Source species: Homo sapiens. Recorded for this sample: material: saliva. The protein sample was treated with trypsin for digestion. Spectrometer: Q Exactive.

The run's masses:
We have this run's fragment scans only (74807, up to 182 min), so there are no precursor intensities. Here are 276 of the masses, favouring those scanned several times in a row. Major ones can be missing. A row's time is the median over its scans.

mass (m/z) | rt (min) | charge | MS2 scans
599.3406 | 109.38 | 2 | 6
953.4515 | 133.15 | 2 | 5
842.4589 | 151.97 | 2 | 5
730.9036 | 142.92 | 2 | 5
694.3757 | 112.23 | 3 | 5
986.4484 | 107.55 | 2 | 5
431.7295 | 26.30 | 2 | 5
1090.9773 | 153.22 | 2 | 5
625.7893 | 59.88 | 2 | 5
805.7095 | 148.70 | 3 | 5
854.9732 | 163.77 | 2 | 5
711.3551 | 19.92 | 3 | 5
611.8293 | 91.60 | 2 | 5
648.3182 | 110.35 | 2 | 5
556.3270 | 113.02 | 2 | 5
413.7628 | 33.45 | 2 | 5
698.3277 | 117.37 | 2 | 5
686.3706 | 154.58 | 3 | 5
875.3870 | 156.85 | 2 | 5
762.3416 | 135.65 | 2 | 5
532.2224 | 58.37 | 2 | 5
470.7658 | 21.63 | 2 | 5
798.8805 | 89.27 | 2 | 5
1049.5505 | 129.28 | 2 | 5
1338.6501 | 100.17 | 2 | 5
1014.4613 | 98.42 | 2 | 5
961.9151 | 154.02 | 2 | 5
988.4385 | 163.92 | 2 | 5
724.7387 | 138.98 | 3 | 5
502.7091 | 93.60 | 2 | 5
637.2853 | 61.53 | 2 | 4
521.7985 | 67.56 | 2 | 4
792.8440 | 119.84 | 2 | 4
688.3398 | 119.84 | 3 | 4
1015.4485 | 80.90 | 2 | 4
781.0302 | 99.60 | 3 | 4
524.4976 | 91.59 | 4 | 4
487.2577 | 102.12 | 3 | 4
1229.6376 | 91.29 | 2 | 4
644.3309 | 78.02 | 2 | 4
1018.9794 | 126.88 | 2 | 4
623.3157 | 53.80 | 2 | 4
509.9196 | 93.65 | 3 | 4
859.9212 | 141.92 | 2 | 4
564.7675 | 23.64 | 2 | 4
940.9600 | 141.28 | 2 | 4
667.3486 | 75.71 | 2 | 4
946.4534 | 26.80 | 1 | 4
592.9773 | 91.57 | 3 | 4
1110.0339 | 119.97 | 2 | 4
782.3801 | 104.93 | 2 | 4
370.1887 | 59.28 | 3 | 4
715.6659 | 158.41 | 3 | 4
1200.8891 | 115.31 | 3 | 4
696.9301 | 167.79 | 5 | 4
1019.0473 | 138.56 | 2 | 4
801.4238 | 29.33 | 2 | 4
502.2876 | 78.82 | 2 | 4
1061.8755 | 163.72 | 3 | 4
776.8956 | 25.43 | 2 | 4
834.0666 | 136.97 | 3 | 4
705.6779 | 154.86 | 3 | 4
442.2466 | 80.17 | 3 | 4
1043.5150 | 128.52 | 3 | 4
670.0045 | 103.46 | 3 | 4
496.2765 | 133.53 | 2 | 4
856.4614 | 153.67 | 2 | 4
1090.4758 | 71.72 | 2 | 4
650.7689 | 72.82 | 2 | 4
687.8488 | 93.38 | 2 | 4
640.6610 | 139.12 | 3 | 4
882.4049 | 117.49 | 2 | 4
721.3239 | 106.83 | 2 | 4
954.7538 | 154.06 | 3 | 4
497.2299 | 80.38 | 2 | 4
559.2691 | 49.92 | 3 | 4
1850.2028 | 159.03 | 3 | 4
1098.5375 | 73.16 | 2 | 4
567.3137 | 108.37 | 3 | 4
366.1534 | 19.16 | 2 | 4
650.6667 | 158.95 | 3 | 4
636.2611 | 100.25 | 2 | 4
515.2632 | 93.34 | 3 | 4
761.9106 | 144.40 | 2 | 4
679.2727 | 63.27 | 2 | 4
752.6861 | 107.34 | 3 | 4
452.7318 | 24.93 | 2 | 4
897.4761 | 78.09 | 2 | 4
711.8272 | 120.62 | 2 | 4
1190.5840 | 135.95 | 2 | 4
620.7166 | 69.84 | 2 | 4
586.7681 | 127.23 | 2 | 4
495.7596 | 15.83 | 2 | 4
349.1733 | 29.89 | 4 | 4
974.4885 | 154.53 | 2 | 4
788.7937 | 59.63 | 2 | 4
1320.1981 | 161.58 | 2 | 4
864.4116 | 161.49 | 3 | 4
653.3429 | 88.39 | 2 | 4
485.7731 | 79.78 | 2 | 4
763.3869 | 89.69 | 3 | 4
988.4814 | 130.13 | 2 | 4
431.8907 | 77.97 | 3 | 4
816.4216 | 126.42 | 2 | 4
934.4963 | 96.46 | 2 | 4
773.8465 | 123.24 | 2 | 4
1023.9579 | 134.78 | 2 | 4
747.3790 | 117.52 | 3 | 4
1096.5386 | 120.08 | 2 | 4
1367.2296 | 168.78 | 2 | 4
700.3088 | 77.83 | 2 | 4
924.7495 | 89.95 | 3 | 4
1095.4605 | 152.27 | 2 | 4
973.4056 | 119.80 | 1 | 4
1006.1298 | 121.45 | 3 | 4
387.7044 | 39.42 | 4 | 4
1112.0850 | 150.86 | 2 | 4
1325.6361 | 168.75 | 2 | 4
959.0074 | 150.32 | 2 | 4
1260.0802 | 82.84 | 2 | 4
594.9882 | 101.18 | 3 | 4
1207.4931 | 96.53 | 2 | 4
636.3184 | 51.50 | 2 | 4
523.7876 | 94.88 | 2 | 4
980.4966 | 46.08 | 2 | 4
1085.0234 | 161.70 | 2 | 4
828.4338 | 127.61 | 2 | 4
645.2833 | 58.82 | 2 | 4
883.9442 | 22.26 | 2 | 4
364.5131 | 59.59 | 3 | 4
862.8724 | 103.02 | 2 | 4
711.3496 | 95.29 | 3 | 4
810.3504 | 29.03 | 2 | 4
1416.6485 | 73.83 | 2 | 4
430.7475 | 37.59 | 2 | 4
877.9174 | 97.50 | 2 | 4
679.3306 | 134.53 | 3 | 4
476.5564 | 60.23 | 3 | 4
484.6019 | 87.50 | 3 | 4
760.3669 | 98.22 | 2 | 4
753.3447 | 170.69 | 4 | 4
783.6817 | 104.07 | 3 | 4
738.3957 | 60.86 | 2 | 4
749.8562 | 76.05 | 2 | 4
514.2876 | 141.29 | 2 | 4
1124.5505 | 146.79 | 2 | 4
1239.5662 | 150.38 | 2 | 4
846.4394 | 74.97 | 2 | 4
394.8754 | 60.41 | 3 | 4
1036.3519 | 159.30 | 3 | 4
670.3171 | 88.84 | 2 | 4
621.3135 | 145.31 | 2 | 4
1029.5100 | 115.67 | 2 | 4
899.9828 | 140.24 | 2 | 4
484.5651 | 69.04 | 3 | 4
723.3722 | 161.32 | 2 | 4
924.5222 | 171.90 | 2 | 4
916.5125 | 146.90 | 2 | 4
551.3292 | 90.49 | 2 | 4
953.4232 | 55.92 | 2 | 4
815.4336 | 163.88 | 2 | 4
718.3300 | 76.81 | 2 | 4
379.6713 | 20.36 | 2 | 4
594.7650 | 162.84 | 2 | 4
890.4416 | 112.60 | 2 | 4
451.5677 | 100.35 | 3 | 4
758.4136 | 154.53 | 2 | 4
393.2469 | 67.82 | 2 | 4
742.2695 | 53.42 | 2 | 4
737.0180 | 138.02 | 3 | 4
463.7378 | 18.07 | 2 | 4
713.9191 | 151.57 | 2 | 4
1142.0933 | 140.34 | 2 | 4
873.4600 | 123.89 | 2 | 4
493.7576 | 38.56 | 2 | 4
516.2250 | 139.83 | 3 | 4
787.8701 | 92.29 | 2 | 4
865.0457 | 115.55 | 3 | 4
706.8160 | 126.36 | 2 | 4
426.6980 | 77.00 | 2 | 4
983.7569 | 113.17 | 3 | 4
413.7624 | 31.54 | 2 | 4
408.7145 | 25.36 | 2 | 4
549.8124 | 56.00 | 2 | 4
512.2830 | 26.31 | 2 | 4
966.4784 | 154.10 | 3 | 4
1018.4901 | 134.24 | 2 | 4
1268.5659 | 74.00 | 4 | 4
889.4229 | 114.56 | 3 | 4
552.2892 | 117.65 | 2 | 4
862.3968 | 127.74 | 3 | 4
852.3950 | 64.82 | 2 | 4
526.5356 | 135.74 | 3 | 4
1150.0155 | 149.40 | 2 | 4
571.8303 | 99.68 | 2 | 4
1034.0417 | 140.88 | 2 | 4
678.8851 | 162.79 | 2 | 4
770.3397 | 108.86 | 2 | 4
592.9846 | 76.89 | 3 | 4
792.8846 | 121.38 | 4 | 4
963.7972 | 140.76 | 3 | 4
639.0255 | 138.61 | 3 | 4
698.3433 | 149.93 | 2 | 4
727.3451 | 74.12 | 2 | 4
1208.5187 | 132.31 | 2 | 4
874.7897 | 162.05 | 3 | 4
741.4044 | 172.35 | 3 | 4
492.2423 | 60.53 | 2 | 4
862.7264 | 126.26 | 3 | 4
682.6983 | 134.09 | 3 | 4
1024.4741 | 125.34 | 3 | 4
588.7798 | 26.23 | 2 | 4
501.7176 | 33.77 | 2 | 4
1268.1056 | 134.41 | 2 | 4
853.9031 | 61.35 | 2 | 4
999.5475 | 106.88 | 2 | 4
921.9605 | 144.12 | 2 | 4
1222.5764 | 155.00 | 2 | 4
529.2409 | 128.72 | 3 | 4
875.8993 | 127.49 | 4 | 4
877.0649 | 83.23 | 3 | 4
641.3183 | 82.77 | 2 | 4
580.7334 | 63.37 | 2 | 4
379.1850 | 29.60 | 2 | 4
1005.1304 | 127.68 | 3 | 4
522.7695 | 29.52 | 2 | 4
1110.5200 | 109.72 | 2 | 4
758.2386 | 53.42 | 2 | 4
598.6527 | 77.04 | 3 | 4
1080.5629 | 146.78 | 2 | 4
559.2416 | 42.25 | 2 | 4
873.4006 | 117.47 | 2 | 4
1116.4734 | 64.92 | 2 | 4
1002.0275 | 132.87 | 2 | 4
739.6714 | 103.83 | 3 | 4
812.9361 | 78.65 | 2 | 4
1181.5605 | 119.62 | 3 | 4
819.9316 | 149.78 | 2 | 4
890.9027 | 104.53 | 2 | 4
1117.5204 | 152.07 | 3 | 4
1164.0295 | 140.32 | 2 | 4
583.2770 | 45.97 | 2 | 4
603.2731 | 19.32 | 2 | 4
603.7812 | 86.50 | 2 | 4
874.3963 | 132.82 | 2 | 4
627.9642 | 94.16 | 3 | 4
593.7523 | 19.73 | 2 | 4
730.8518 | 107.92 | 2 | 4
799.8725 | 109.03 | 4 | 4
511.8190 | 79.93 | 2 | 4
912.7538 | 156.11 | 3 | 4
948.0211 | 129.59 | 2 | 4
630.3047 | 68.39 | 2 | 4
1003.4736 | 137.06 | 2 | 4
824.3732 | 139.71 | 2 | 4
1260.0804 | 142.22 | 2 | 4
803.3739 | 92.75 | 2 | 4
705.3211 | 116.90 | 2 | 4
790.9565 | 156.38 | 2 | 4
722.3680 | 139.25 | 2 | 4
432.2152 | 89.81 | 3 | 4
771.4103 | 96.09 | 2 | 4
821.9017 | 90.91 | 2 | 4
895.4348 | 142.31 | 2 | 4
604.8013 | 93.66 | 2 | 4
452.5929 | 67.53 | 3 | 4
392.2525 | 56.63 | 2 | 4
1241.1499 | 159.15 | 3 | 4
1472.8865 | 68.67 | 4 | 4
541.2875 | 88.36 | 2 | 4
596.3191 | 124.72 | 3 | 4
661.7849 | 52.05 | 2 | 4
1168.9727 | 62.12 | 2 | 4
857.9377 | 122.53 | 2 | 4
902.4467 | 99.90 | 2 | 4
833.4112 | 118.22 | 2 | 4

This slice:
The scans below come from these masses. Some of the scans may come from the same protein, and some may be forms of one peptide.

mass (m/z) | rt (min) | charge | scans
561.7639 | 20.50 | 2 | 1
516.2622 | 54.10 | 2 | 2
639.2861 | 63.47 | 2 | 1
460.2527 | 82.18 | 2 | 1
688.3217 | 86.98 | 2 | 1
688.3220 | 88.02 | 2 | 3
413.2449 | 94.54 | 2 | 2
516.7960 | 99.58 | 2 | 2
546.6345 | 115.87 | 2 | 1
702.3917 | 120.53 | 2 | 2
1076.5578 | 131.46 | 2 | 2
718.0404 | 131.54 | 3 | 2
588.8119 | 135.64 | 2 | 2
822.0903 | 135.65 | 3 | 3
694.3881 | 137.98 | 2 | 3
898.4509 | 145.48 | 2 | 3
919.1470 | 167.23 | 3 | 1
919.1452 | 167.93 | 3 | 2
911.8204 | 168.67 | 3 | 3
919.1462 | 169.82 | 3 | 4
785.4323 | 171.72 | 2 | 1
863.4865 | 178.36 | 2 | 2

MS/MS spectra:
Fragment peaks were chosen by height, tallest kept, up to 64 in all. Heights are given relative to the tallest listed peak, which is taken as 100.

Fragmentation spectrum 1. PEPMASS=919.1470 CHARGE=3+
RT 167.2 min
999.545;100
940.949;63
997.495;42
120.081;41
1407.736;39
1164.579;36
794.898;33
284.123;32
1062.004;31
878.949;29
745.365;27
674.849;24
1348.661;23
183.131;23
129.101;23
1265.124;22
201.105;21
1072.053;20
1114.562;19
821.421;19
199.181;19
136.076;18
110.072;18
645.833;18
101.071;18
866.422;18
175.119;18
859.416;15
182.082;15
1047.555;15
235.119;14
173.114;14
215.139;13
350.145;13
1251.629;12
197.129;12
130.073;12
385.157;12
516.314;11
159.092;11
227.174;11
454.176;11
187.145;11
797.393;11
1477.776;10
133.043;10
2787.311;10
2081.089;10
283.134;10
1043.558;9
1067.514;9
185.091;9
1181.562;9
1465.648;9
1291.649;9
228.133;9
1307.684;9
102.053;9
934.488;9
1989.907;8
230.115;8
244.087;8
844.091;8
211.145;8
ID: LLEQEFADVIVKPHDPATVDEVLR with a sodium ion in place of a proton (+21.982 Da); the site is not settled [0.40] or other [0.60]
From: Cornulin (CRNN, Q9UBG3), if the peptide is right
Marked peaks: y1 = 175.119, y4 = 516.314, y9 = 999.545, y10 = 1114.562, y11 = 1251.629, y12 = 1348.661, y12^2 = 674.849, y19^2 = 1072.053, y22^2 = 1265.124, b2 = 227.174, b9 = 1067.514, b12 = 1407.736, b14^2 = 821.421, b15^2 = 878.949, a2 = 199.181, DPA internal = 284.123, PHD internal = 350.145, immonium Q = 101.071, immonium E = 102.053, immonium H = 110.072, immonium F = 120.081

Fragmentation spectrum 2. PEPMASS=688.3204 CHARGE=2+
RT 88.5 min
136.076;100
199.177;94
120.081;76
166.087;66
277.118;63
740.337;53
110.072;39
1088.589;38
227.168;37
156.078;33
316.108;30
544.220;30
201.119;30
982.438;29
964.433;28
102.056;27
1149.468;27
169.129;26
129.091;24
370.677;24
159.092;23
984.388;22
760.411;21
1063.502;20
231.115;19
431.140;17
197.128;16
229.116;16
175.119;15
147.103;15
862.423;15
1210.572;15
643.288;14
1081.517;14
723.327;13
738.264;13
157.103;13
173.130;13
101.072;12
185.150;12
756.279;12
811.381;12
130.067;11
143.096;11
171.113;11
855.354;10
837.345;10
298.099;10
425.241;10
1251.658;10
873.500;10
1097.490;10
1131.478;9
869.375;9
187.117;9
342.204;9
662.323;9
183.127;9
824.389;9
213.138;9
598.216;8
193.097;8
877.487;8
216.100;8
ID: LLDEDHTGTVEF [0.99]
From: Cornulin (CRNN, Q9UBG3)
Marked peaks: y1 = 166.087, y10 = 1149.468, b3 = 342.204, b6 = 723.327, b7 = 824.389, b9 = 982.438, b10 = 1081.517, b11 = 1210.572, y2-18 = 277.118, y10-18 = 1131.478, b9-18 = 964.433, b10-18 = 1063.502, a2 = 199.177, immonium E = 102.056, immonium H = 110.072, immonium F = 120.081

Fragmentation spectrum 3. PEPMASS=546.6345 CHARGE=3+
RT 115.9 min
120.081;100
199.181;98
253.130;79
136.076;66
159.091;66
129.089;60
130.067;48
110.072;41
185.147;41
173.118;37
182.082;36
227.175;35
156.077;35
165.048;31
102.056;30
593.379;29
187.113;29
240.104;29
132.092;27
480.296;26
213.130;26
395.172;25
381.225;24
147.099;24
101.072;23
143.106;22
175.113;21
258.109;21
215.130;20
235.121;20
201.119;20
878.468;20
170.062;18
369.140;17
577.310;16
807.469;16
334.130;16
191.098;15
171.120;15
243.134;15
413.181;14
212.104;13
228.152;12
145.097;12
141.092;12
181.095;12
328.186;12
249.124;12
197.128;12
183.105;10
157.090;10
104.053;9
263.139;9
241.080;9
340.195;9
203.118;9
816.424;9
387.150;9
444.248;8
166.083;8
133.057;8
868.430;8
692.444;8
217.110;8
ID: LLEQEFADVIVKPH [0.99]
From: Cornulin (CRNN, Q9UBG3)
Marked peaks: y1 = 156.077, y2 = 253.130, y3 = 381.225, y4 = 480.296, y5 = 593.379, y6 = 692.444, y7 = 807.469, b2 = 227.175, y2-18 = 235.121, a2 = 199.181, DVI internal = 328.186, EQE-18 internal = 369.140, EQE internal = 387.150, immonium Q = 101.072, immonium E = 102.056, immonium H = 110.072, immonium F = 120.081

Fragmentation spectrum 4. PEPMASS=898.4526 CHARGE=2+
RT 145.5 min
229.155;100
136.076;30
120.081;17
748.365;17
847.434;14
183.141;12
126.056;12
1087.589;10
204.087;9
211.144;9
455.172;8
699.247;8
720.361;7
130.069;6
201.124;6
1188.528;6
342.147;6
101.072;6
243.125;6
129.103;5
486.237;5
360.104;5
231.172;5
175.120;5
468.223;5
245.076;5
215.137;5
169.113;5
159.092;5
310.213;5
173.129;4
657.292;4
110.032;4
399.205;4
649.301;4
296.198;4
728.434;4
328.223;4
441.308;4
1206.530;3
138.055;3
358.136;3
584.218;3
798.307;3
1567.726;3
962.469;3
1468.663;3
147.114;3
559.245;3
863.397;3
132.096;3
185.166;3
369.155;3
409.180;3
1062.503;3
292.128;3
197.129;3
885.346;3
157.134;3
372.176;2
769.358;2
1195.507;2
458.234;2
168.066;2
ID: LSYQNDPPFGSYVVPI [0.55] or other [0.45]
From: Desmocollin-2 (DSC2, Q02487), if the peptide is right
Marked peaks: y2 = 229.155, y3 = 328.223, b2 = 201.124, b9 = 1062.503, b11 = 1206.530, b13 = 1468.663, b14 = 1567.726, y2-18 = 211.144, y3-18 = 310.213, b11-18 = 1188.528, a2 = 173.129, VP internal = 197.129, YQ internal = 292.128, VVP internal = 296.198, QND internal = 358.136, PPFG internal = 399.205, PPFGS internal = 486.237, PPFGSY internal = 649.301, immonium Q = 101.072, immonium F = 120.081, immonium Y = 136.076

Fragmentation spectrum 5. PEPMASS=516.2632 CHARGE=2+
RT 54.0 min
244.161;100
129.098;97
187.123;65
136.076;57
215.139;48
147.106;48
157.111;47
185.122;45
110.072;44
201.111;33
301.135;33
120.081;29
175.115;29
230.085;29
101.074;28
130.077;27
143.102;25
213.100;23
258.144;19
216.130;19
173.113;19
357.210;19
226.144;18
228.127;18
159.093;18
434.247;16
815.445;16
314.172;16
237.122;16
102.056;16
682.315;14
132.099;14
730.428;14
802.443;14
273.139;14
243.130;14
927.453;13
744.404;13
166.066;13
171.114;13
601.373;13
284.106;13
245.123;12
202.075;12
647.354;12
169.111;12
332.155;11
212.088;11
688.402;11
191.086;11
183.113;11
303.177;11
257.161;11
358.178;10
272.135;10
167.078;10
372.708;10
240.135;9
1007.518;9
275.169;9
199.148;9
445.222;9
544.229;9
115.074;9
ID: NDNSPFIPK [0.65] or other [0.35]
From: Desmocollin-2 (DSC2, Q02487), if the peptide is right
Marked peaks: y2 = 244.161, y5 = 601.373, y6 = 688.402, y7 = 802.443, immonium F = 120.081

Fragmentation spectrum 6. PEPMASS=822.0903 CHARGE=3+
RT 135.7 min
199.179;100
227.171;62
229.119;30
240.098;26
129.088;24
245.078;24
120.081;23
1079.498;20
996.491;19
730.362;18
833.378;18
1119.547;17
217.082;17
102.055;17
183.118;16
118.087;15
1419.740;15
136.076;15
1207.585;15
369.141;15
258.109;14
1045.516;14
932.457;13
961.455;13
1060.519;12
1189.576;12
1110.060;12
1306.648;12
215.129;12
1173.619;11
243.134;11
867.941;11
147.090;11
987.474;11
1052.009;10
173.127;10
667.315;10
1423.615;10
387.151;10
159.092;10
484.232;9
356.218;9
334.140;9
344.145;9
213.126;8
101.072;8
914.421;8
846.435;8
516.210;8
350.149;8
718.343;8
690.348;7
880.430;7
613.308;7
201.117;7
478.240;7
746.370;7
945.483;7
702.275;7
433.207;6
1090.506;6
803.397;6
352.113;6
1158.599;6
Compared with scan 3, the neutral mass is about 826.37 Da heavier. Recurring here: that scan's b2. Shifted by that mass: scan 3's y2 to 1079.498 (y10 here), y3 to 1207.585 (y11 here), y4 to 1306.648 (y12 here), y5 to 1419.740 (y13 here).
ID: LLEQEFADVIVKPHDPATVDEV [0.90]
From: Cornulin (CRNN, Q9UBG3)
Marked peaks: y1 = 118.087, y7 = 730.362, y10 = 1079.498, y11 = 1207.585, y12 = 1306.648, y13 = 1419.740, y20^2 = 1119.547, b2 = 227.171, b3 = 356.218, b5 = 613.308, b9 = 1045.516, b10 = 1158.599, b15^2 = 867.941, y2-18 = 229.119, y3-18 = 344.145, y11-18 = 1189.576, a2 = 199.179, DE-28 internal = 217.082, EQ-18 internal = 240.098, LE internal = 243.134, DE internal = 245.078, EQ internal = 258.109, FAD internal = 334.140, EQE-18 internal = 369.141, EQE internal = 387.151, FADV internal = 433.207, KPHD internal = 478.240, immonium Q = 101.072, immonium E = 102.055, immonium F = 120.081

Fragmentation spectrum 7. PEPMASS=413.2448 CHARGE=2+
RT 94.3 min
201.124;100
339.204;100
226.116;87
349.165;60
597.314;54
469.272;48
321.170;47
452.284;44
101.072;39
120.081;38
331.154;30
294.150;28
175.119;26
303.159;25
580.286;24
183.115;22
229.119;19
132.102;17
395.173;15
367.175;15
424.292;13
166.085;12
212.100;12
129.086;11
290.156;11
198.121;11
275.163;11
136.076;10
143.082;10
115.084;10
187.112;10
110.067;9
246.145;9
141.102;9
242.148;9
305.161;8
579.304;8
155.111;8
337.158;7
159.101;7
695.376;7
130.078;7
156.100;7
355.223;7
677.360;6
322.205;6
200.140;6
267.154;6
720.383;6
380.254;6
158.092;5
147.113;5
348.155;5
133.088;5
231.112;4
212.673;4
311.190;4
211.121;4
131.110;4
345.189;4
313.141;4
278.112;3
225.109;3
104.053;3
ID: PQLLQNI [0.90]
From: Cornulin (CRNN, Q9UBG3) (or a close relative)
Marked peaks: y1 = 132.102, y2 = 246.145, b2 = 226.116, b3 = 339.204, b4 = 452.284, y2-17 = 229.119, b6-17 = 677.360, a2 = 198.121, a4 = 424.292, immonium Q = 101.072

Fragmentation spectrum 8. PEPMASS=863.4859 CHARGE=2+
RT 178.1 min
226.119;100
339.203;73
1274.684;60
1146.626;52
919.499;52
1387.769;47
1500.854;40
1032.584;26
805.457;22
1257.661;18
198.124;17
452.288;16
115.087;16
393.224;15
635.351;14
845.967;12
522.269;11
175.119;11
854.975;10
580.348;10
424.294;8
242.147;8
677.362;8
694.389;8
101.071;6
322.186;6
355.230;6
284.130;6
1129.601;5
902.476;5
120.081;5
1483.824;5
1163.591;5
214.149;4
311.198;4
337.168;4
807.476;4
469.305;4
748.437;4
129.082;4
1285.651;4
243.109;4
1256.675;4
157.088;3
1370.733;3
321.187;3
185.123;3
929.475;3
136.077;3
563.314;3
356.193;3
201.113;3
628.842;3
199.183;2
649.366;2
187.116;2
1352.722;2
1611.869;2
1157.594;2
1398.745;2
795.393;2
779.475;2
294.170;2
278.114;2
Relative to scan 7, this peptide measures about 900.48 Da heavier. Recurring here: scan 7's b2, b3 and b4. Shifted by that mass: that scan's y1 to 1032.584 (y9 here), y2 to 1146.626 (y10 here).
ID: PQLLQNINGIIEAFR [0.99]
From: Cornulin (CRNN, Q9UBG3)
Marked peaks: y1 = 175.119, y2 = 322.186, y3 = 393.224, y4 = 522.269, y5 = 635.351, y6 = 748.437, y7 = 805.457, y8 = 919.499, y9 = 1032.584, y10 = 1146.626, y11 = 1274.684, y12 = 1387.769, y13 = 1500.854, b2 = 226.119, b3 = 339.203, b4 = 452.288, b5 = 580.348, b6 = 694.389, b7 = 807.476, y8-17 = 902.476, y10-17 = 1129.601, y11-18 = 1256.675, y11-17 = 1257.661, y11-18^2 = 628.842, y12-17 = 1370.733, y13-17 = 1483.824, b5-17 = 563.314, b6-17 = 677.362, a2 = 198.124, a4 = 424.294, a7 = 779.475, p-17^2 = 854.975, QN internal = 243.109, LQN internal = 356.193, immonium Q = 101.071, immonium F = 120.081

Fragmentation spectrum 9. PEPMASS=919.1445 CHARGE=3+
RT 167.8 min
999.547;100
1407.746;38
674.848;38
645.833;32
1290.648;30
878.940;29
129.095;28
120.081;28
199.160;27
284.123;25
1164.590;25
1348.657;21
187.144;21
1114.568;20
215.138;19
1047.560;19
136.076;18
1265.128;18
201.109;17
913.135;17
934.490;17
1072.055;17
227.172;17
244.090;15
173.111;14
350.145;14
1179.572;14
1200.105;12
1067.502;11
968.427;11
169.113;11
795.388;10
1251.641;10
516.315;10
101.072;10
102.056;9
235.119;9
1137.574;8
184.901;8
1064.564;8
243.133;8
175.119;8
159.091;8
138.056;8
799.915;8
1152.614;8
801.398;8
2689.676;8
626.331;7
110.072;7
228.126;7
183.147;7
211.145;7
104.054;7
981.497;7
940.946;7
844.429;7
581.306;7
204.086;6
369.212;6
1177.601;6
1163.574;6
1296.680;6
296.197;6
ID: LLEQEFADVIVKPHDPATVDEVLR + a sodium ion in place of a proton (+21.982 Da) (site open) [0.40] or other [0.60]
From: Cornulin (CRNN, Q9UBG3), if the peptide is right
Marked peaks: y1 = 175.119, y4 = 516.315, y9 = 999.547, y10 = 1114.568, y11 = 1251.641, y11^2 = 626.331, y12^2 = 674.848, y19^2 = 1072.055, y22^2 = 1265.128, b2 = 227.172, b8 = 968.427, b9 = 1067.502, b12 = 1407.746, b15^2 = 878.940, b10-17 = 1163.574, p-18^3 = 913.135, LE-28 internal = 215.138, PH internal = 235.119, LE internal = 243.133, DPA internal = 284.123, PHD internal = 350.145, PATV internal = 369.212, immonium Q = 101.072, immonium E = 102.056, immonium H = 110.072, immonium F = 120.081

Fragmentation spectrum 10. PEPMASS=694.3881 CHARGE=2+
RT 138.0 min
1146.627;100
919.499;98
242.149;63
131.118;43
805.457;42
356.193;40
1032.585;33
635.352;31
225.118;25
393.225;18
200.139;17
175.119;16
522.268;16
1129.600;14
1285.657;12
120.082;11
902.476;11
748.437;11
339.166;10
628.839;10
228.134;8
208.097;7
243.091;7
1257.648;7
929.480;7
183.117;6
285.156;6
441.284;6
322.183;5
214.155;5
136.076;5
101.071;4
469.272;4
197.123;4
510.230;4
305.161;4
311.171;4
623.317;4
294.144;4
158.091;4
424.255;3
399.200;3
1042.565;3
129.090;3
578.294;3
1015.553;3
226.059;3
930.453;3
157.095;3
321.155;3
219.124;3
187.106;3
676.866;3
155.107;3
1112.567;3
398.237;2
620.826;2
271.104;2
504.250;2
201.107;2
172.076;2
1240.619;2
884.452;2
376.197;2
Against scan 8, this peptide measures about 338.20 Da lighter. Recurring here: that scan's y3, y4, y5, y6, y7, y8, y9 and y10. Moved by the same mass: scan 8's b5 to 242.149 (b2 here), b6 to 356.193 (b3 here), b7 to 469.272 (b4 here).
ID: LQNINGIIEAFR [0.99]
From: Cornulin (CRNN, Q9UBG3)
Marked peaks: y1 = 175.119, y2 = 322.183, y3 = 393.225, y4 = 522.268, y5 = 635.352, y6 = 748.437, y7 = 805.457, y8 = 919.499, y9 = 1032.585, y10 = 1146.627, b2 = 242.149, b3 = 356.193, b4 = 469.272, y1-17 = 158.091, y2-17 = 305.161, y3-17 = 376.197, y8-17 = 902.476, y9-17 = 1015.553, y10-17 = 1129.600, y11-17 = 1257.648, y11-18^2 = 628.839, b3-17 = 339.166, b6-17 = 623.317, a2 = 214.155, a4 = 441.284, NI-28 internal = 200.139, NI internal = 228.134, ING internal = 285.156, INGI internal = 398.237, NING internal = 399.200, immonium Q = 101.071, immonium F = 120.082

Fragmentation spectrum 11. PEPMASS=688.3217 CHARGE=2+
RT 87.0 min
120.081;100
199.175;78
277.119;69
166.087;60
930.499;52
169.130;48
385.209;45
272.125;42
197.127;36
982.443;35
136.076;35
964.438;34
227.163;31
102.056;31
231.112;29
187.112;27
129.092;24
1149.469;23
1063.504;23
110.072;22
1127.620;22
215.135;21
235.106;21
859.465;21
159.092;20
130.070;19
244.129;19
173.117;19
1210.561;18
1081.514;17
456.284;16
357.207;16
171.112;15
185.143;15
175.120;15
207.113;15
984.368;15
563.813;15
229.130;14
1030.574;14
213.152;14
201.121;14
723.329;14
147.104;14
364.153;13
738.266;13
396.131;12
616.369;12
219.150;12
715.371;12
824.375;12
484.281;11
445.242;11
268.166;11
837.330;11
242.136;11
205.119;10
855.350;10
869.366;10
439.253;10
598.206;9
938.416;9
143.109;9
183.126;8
Same precursor as scan 2, but 2 min earlier. The peaks in common include scan 2's b6, b7, b9, b10, b11, y1 and y10.
ID: LLDEDHTGTVEF [0.99]
From: Cornulin (CRNN, Q9UBG3)
Marked peaks: y1 = 166.087, y10 = 1149.469, b6 = 723.329, b7 = 824.375, b9 = 982.443, b10 = 1081.514, b11 = 1210.561, y2-18 = 277.119, b9-18 = 964.438, b10-18 = 1063.504, immonium E = 102.056, immonium H = 110.072, immonium F = 120.081

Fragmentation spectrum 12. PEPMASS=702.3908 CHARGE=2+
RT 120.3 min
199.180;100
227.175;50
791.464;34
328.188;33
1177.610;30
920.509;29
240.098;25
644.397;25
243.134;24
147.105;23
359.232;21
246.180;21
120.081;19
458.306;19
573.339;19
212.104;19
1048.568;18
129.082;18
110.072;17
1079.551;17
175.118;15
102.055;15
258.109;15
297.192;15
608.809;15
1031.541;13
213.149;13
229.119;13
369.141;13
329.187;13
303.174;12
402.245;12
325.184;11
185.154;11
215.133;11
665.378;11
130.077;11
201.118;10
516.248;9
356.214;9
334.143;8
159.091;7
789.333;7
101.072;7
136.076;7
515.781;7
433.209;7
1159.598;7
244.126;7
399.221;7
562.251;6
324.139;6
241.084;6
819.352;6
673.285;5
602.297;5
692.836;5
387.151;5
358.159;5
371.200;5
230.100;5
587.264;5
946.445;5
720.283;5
ID: LLEQEFADVIVK [0.99]
From: Cornulin (CRNN, Q9UBG3)
Marked peaks: y2 = 246.180, y6 = 644.397, y7 = 791.464, y8 = 920.509, y9 = 1048.568, y10 = 1177.610, b2 = 227.175, b3 = 356.214, b8 = 946.445, y9-17 = 1031.541, y9-18^2 = 515.781, y10-18 = 1159.598, a2 = 199.180, DVI internal = 328.188, EQE-18 internal = 369.141, EQE internal = 387.151, ADVI internal = 399.221, FADV internal = 433.209, immonium Q = 101.072, immonium E = 102.055, immonium F = 120.081

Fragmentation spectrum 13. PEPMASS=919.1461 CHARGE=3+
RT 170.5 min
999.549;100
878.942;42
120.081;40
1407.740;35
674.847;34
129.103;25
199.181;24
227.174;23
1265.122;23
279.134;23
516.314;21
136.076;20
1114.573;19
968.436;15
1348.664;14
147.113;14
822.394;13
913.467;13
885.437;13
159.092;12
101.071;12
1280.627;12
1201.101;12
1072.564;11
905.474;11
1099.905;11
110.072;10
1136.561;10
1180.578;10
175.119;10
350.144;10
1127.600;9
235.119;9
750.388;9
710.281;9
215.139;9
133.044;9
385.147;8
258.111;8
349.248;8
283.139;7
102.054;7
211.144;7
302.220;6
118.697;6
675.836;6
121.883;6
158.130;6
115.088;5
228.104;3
ID: LLEQEFADVIVKPHDPATVDEVLR, carrying a sodium ion in place of a proton (+21.982 Da) at an undetermined site [0.40] or other [0.60]
From: Cornulin (CRNN, Q9UBG3), if the peptide is right
Marked peaks: y1 = 175.119, y4 = 516.314, y9 = 999.549, y10 = 1114.573, y12 = 1348.664, y12^2 = 674.847, y20^2 = 1136.561, y22^2 = 1265.122, b2 = 227.174, b8 = 968.436, b10 = 1180.578, b12 = 1407.740, b15^2 = 878.942, y20-18^2 = 1127.600, a2 = 199.181, p-17^3 = 913.467, PH internal = 235.119, PHD internal = 350.144, immonium Q = 101.071, immonium E = 102.054, immonium H = 110.072, immonium F = 120.081

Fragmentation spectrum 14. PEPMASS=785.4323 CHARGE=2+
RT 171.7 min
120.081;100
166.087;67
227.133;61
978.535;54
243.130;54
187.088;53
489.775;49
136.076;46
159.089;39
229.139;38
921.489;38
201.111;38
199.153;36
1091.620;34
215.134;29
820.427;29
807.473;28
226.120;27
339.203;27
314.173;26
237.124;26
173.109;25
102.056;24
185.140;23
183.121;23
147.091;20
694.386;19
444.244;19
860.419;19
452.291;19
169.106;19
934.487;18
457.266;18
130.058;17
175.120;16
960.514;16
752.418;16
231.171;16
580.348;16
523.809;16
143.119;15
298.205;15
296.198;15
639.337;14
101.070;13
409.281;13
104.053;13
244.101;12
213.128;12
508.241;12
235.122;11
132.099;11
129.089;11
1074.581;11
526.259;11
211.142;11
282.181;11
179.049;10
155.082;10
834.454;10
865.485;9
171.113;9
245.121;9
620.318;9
Compared with scan 8, the neutral mass is about 156.11 Da lighter. Shared peaks include scan 8's b2, b3, b4, b5, b6 and b7. Shifted by that mass: scan 8's y3 to 237.124 (y2 here).
ID: PQLLQNINGIIEAF [0.99]
From: Cornulin (CRNN, Q9UBG3)
Marked peaks: y1 = 166.087, y2 = 237.124, b2 = 226.120, b3 = 339.203, b4 = 452.291, b5 = 580.348, b6 = 694.386, b7 = 807.473, b9 = 978.535, b10 = 1091.620, b9-18 = 960.514, b10-17 = 1074.581, IEA internal = 314.173, immonium Q = 101.070, immonium E = 102.056, immonium F = 120.081

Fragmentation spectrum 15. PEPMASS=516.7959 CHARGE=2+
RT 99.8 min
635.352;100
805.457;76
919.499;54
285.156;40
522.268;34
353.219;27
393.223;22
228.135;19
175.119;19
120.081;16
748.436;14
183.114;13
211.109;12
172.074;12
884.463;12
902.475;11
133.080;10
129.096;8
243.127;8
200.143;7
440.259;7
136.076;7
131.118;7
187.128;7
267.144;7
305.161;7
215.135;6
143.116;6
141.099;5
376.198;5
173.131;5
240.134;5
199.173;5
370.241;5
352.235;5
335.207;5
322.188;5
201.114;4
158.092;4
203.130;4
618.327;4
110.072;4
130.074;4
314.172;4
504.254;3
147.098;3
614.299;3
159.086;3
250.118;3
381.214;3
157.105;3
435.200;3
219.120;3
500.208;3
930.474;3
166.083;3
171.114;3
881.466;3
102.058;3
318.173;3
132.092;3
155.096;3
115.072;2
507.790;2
Against scan 10, this peptide measures about 355.18 Da lighter. Shared peaks include scan 10's y1, y2, y3, y4, y5, y6, y7 and y8.
ID: INGIIEAFR [0.99]
From: Cornulin (CRNN, Q9UBG3)
Marked peaks: y1 = 175.119, y2 = 322.188, y3 = 393.223, y4 = 522.268, y5 = 635.352, y6 = 748.436, y7 = 805.457, y8 = 919.499, b2 = 228.135, b3 = 285.156, y1-17 = 158.092, y2-17 = 305.161, y3-17 = 376.198, y4-18 = 504.254, y5-17 = 618.327, y8-17 = 902.475, b2-17 = 211.109, b3-18 = 267.144, b4-17 = 381.214, p-18^2 = 507.790, GI-28 internal = 143.116, GI internal = 171.114, IEA internal = 314.172, immonium F = 120.081

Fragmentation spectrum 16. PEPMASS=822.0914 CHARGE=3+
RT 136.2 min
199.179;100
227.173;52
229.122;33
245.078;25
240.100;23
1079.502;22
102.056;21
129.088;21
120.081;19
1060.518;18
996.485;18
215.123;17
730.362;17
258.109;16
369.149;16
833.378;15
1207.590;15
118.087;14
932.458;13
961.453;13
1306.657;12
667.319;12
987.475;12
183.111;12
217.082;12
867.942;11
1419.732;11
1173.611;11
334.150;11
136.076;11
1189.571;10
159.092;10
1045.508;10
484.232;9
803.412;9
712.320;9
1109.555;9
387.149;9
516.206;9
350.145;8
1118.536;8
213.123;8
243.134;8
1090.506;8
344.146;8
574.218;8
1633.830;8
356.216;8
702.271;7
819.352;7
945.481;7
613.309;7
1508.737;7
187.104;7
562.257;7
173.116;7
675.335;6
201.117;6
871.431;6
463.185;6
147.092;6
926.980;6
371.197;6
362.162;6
Same precursor as scan 6. The peaks in common include scan 6's b9, b15^2, y1, y7, y10, y11, y12 and y13.
ID: LLEQEFADVIVKPHDPATVDEV [0.99]
From: Cornulin (CRNN, Q9UBG3)
Marked peaks: y1 = 118.087, y3 = 362.162, y5 = 562.257, y7 = 730.362, y10 = 1079.502, y11 = 1207.590, y12 = 1306.657, y13 = 1419.732, y15 = 1633.830, b2 = 227.173, b3 = 356.216, b5 = 613.309, b9 = 1045.508, b15^2 = 867.942, b20^2 = 1109.555, y2-18 = 229.122, y3-18 = 344.146, y11-18 = 1189.571, a2 = 199.179, DE-28 internal = 217.082, LE internal = 243.134, DE internal = 245.078, EQ internal = 258.109, PHD internal = 350.145, EQE internal = 387.149, immonium E = 102.056, immonium F = 120.081

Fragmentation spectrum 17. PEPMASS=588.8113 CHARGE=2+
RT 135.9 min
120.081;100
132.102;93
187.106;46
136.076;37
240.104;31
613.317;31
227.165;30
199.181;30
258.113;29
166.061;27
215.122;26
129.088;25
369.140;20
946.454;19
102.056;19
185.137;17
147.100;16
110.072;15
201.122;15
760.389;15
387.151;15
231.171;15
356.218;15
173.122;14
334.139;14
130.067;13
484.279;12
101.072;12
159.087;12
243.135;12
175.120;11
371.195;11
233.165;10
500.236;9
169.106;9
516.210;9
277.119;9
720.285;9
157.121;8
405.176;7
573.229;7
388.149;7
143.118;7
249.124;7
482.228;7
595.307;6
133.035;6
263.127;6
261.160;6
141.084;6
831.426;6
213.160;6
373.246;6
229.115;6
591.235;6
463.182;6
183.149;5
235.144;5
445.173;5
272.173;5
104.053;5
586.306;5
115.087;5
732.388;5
Against scan 6, the neutral mass is about 1287.64 Da lighter. Recurring here: that scan's b3 and b5. Moved by the same mass: that scan's y13 to 132.102 (y1 here).
ID: LLEQEFADVI [0.99]
From: Cornulin (CRNN, Q9UBG3)
Marked peaks: y1 = 132.102, y2 = 231.171, b3 = 356.218, b4 = 484.279, b5 = 613.317, b6 = 760.389, b7 = 831.426, b8 = 946.454, y2-18 = 213.160, b5-18 = 595.307, a2 = 199.181, FAD internal = 334.139, EQE-18 internal = 369.140, LEQ internal = 371.195, EQE internal = 387.151, QEF internal = 405.176, EFAD internal = 463.182, LEQE internal = 500.236, immonium Q = 101.072, immonium E = 102.056, immonium F = 120.081

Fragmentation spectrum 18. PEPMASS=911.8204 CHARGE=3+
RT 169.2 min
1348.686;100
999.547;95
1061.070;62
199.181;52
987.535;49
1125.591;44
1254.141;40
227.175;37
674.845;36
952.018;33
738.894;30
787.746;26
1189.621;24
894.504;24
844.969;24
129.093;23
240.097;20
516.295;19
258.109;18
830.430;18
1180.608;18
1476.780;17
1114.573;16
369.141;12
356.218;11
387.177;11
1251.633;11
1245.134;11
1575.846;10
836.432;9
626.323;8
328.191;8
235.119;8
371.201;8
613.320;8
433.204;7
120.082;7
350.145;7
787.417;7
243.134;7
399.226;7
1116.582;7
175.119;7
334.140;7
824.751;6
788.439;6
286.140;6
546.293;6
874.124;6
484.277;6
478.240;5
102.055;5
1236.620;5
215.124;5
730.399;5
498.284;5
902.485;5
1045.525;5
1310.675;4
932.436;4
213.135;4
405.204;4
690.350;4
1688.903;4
Relative to scan 16, the neutral mass is about 269.19 Da heavier. The peaks in common include that scan's b2, b3, b5 and b9. Shifted by that mass: scan 16's y7 to 999.547 (y9 here), y10 to 1348.686 (y12 here), y11 to 1476.780 (y13 here), y12 to 1575.846 (y14 here).
ID: LLEQEFADVIVKPHDPATVDEVLR [0.99]
From: Cornulin (CRNN, Q9UBG3)
Marked peaks: y1 = 175.119, y9 = 999.547, y10 = 1114.573, y11 = 1251.633, y11^2 = 626.323, y12 = 1348.686, y12^2 = 674.845, y13 = 1476.780, y13^2 = 738.894, y14 = 1575.846, y15^2 = 844.969, y16^2 = 894.504, y18^2 = 987.535, y19^2 = 1061.070, y20^2 = 1125.591, y21^2 = 1189.621, y22^2 = 1254.141, y22^3 = 836.432, y23^2 = 1310.675, y23^3 = 874.124, b2 = 227.175, b3 = 356.218, b4 = 484.277, b5 = 613.320, b9 = 1045.525, y20-18^2 = 1116.582, y21-18^2 = 1180.608, y22-18^2 = 1245.134, a2 = 199.181, PH internal = 235.119, EQ-18 internal = 240.097, LE internal = 243.134, EQ internal = 258.109, ADV internal = 286.140, FAD internal = 334.140, PHD internal = 350.145, ADVI internal = 399.226, FADV internal = 433.204, KPHD internal = 478.240, immonium E = 102.055, immonium F = 120.082

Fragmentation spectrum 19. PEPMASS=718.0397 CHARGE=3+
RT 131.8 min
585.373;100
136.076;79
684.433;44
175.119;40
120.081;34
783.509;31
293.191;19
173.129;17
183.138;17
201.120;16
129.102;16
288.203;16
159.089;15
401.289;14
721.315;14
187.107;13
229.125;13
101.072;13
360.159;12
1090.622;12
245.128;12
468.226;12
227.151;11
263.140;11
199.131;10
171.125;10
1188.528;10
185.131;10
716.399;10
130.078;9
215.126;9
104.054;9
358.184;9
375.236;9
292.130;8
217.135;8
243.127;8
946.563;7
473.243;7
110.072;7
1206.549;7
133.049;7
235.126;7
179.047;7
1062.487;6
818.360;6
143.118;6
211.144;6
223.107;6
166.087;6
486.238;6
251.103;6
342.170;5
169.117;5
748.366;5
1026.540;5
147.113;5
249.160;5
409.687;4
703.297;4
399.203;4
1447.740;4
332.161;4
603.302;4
ID: LSYQNDPPFGSYVVPITVR [0.99]
From: Desmocollin-2 (DSC2, Q02487)
Marked peaks: y1 = 175.119, y3 = 375.236, y5 = 585.373, y5^2 = 293.191, y6 = 684.433, y7 = 783.509, y8 = 946.563, y10 = 1090.622, y13^2 = 716.399, b2 = 201.120, b6 = 721.315, b7 = 818.360, b9 = 1062.487, b11 = 1206.549, b6-18 = 703.297, b11-18 = 1188.528, a2 = 173.129, PI internal = 211.144, SY-28 internal = 223.107, PF internal = 245.128, SY internal = 251.103, YV internal = 263.140, YQ internal = 292.130, PPFG internal = 399.203, PPFGS internal = 486.238, immonium Q = 101.072, immonium F = 120.081, immonium Y = 136.076

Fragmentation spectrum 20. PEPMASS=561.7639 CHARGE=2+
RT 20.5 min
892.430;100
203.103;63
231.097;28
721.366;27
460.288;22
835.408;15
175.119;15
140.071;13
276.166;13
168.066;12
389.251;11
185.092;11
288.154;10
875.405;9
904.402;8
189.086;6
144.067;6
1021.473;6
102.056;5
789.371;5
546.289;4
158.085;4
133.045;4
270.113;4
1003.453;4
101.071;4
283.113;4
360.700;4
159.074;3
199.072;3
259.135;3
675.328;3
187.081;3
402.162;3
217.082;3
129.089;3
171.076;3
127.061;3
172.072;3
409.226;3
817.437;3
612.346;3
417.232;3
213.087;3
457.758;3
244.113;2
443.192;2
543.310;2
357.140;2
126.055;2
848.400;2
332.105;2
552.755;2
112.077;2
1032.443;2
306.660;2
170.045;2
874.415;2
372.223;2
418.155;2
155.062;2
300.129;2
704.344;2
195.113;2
ID: TEGNC[Carbamidomethyl]TALTR [0.99]
From: Cornulin (CRNN, Q9UBG3)
Marked peaks: y1 = 175.119, y2 = 276.166, y3 = 389.251, y4 = 460.288, y6 = 721.366, y7 = 835.408, y8 = 892.430, y9 = 1021.473, b2 = 231.097, b4 = 402.162, y3-17 = 372.223, y6-17 = 704.344, y8-18 = 874.415, y8-17 = 875.405, y9-18 = 1003.453, b2-18 = 213.087, a2 = 203.103, p-18^2 = 552.755, GN internal = 172.072, GNC[Carbamidomethyl] internal = 332.105, immonium E = 102.056
Further peaks fit a co-eluting peptide: DTDNEEEIR/2 at m/z 560.74, with b2 = 217.082, y4 = 546.289, y5 = 675.328, y6 = 789.371, y7 = 904.402

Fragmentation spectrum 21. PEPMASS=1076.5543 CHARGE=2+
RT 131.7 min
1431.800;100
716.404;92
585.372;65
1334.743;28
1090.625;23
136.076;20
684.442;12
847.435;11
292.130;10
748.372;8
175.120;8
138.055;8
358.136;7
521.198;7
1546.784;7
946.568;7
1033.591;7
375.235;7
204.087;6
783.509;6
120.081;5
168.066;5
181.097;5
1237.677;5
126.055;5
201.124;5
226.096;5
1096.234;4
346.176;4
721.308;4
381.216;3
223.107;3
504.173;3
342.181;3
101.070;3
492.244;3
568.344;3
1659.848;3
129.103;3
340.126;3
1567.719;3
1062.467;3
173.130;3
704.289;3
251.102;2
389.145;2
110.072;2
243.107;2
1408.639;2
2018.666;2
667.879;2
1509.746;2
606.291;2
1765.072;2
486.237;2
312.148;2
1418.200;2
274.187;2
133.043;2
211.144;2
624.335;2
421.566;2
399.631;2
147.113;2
The same neutral mass as scan 19, in a different charge state and at about the same time. The peaks in common include scan 19's y1, y3, y5, y6, y7, y8, y10 and y13^2.
ID: LSYQNDPPFGSYVVPITVR [0.99]
From: Desmocollin-2 (DSC2, Q02487)
Marked peaks: y1 = 175.120, y2 = 274.187, y3 = 375.235, y5 = 585.372, y6 = 684.442, y7 = 783.509, y8 = 946.568, y9 = 1033.591, y10 = 1090.625, y11 = 1237.677, y12 = 1334.743, y12^2 = 667.879, y13 = 1431.800, y13^2 = 716.404, b2 = 201.124, b4 = 492.244, b5 = 606.291, b6 = 721.308, b14 = 1567.719, y5-17 = 568.344, b3-18 = 346.176, b6-17 = 704.289, a2 = 173.130, PI internal = 211.144, SY-28 internal = 223.107, QN internal = 243.107, SY internal = 251.102, YQ internal = 292.130, PPF internal = 342.181, QND internal = 358.136, PPFGS internal = 486.237, YQND internal = 521.198, immonium Q = 101.070, immonium F = 120.081, immonium Y = 136.076

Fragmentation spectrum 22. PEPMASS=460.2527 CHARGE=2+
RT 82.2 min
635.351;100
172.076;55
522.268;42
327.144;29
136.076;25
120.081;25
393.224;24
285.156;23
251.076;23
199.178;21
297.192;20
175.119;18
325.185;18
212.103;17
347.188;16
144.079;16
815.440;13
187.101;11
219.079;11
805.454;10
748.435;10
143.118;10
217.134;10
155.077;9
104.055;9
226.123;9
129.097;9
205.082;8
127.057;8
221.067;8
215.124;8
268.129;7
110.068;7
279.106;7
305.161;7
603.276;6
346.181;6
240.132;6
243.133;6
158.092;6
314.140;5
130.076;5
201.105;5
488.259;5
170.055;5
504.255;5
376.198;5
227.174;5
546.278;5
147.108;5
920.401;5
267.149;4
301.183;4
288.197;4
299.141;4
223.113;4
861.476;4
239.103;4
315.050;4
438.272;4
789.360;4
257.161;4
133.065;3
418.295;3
Relative to scan 15, the neutral mass is about 113.09 Da lighter. The peaks in common include scan 15's y1, y3, y4, y5, y6 and y7.
ID: NGIIEAFR [0.99]
From: Cornulin (CRNN, Q9UBG3)
Marked peaks: y1 = 175.119, y3 = 393.224, y4 = 522.268, y5 = 635.351, y6 = 748.435, y7 = 805.454, b3 = 285.156, y1-17 = 158.092, y2-17 = 305.161, y3-17 = 376.198, y4-18 = 504.255, b3-18 = 267.149, b3-17 = 268.129, a2 = 144.079, a3 = 257.161, immonium F = 120.081

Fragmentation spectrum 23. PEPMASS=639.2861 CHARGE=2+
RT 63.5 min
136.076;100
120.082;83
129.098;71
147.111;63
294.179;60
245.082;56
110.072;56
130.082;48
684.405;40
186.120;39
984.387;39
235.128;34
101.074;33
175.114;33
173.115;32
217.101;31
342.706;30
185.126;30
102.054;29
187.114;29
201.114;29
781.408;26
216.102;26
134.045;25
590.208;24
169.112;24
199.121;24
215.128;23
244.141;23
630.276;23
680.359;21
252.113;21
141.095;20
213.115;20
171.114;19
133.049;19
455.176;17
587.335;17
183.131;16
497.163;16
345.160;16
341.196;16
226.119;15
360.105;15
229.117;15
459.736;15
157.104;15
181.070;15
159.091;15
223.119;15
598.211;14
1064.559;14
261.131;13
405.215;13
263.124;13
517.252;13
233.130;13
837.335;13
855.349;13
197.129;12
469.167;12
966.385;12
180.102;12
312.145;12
ID: DEDHTGTVEFK [0.99]
From: Cornulin (CRNN, Q9UBG3)
Marked peaks: y1 = 147.111, y2 = 294.179, y6 = 680.359, y7 = 781.408, y8^2 = 459.736, y9^2 = 517.252, b2 = 245.082, b3 = 360.105, b4 = 497.163, b5 = 598.211, b8 = 855.349, b9 = 984.387, y3-18 = 405.215, b8-18 = 837.335, b9-18 = 966.385, a4 = 469.167, p-18^2 = 630.276, immonium E = 102.054, immonium H = 110.072, immonium F = 120.082

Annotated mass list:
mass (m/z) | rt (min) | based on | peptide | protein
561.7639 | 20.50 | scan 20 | TEGNC[Carbamidomethyl]TALTR | CRNN
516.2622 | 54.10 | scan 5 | NDNSPFIPK (uncertain) | DSC2, if the peptide is right
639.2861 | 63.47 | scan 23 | DEDHTGTVEFK | CRNN
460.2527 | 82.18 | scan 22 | NGIIEAFR | CRNN
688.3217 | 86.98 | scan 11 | LLDEDHTGTVEF | CRNN
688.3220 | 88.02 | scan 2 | LLDEDHTGTVEF | CRNN
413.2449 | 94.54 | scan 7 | PQLLQNI | CRNN (or a close relative)
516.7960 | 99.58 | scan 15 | INGIIEAFR | CRNN
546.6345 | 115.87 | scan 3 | LLEQEFADVIVKPH | CRNN
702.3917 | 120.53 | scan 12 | LLEQEFADVIVK | CRNN
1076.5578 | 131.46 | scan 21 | LSYQNDPPFGSYVVPITVR | DSC2
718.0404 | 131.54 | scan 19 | LSYQNDPPFGSYVVPITVR | DSC2
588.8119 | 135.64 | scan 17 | LLEQEFADVI | CRNN
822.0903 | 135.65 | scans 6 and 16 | LLEQEFADVIVKPHDPATVDEV | CRNN
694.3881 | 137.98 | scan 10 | LQNINGIIEAFR | CRNN
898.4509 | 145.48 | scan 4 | LSYQNDPPFGSYVVPI (uncertain) | DSC2, if the peptide is right
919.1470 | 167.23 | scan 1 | LLEQEFADVIVKPHDPATVDEVLR with a sodium ion in place of a proton (+21.982 Da) (unlocalised) (only a guess) | CRNN, if the peptide is right
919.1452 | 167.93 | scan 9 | LLEQEFADVIVKPHDPATVDEVLR with a sodium ion in place of a proton (+21.982 Da) (unlocalised) (only a guess) | CRNN, if the peptide is right
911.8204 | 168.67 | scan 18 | LLEQEFADVIVKPHDPATVDEVLR | CRNN
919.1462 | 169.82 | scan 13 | LLEQEFADVIVKPHDPATVDEVLR with a sodium ion in place of a proton (+21.982 Da); the site is not settled (only a guess) | CRNN, if the peptide is right
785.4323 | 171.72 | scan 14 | PQLLQNINGIIEAF | CRNN
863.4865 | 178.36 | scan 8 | PQLLQNINGIIEAFR | CRNN

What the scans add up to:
- Scans 2, 3, 6, 7, 8, 10, 11, 12, 14, 15, 16, 17, 18, 20, 22 and 23: 14 peptides of Cornulin (CRNN, Q9UBG3). These scans cover residues 2-16, 21-30 and 36-72 of its 495 residues. 1 of the peptides could also come from a close relative. Scans 1, 9 and 13 may belong here too.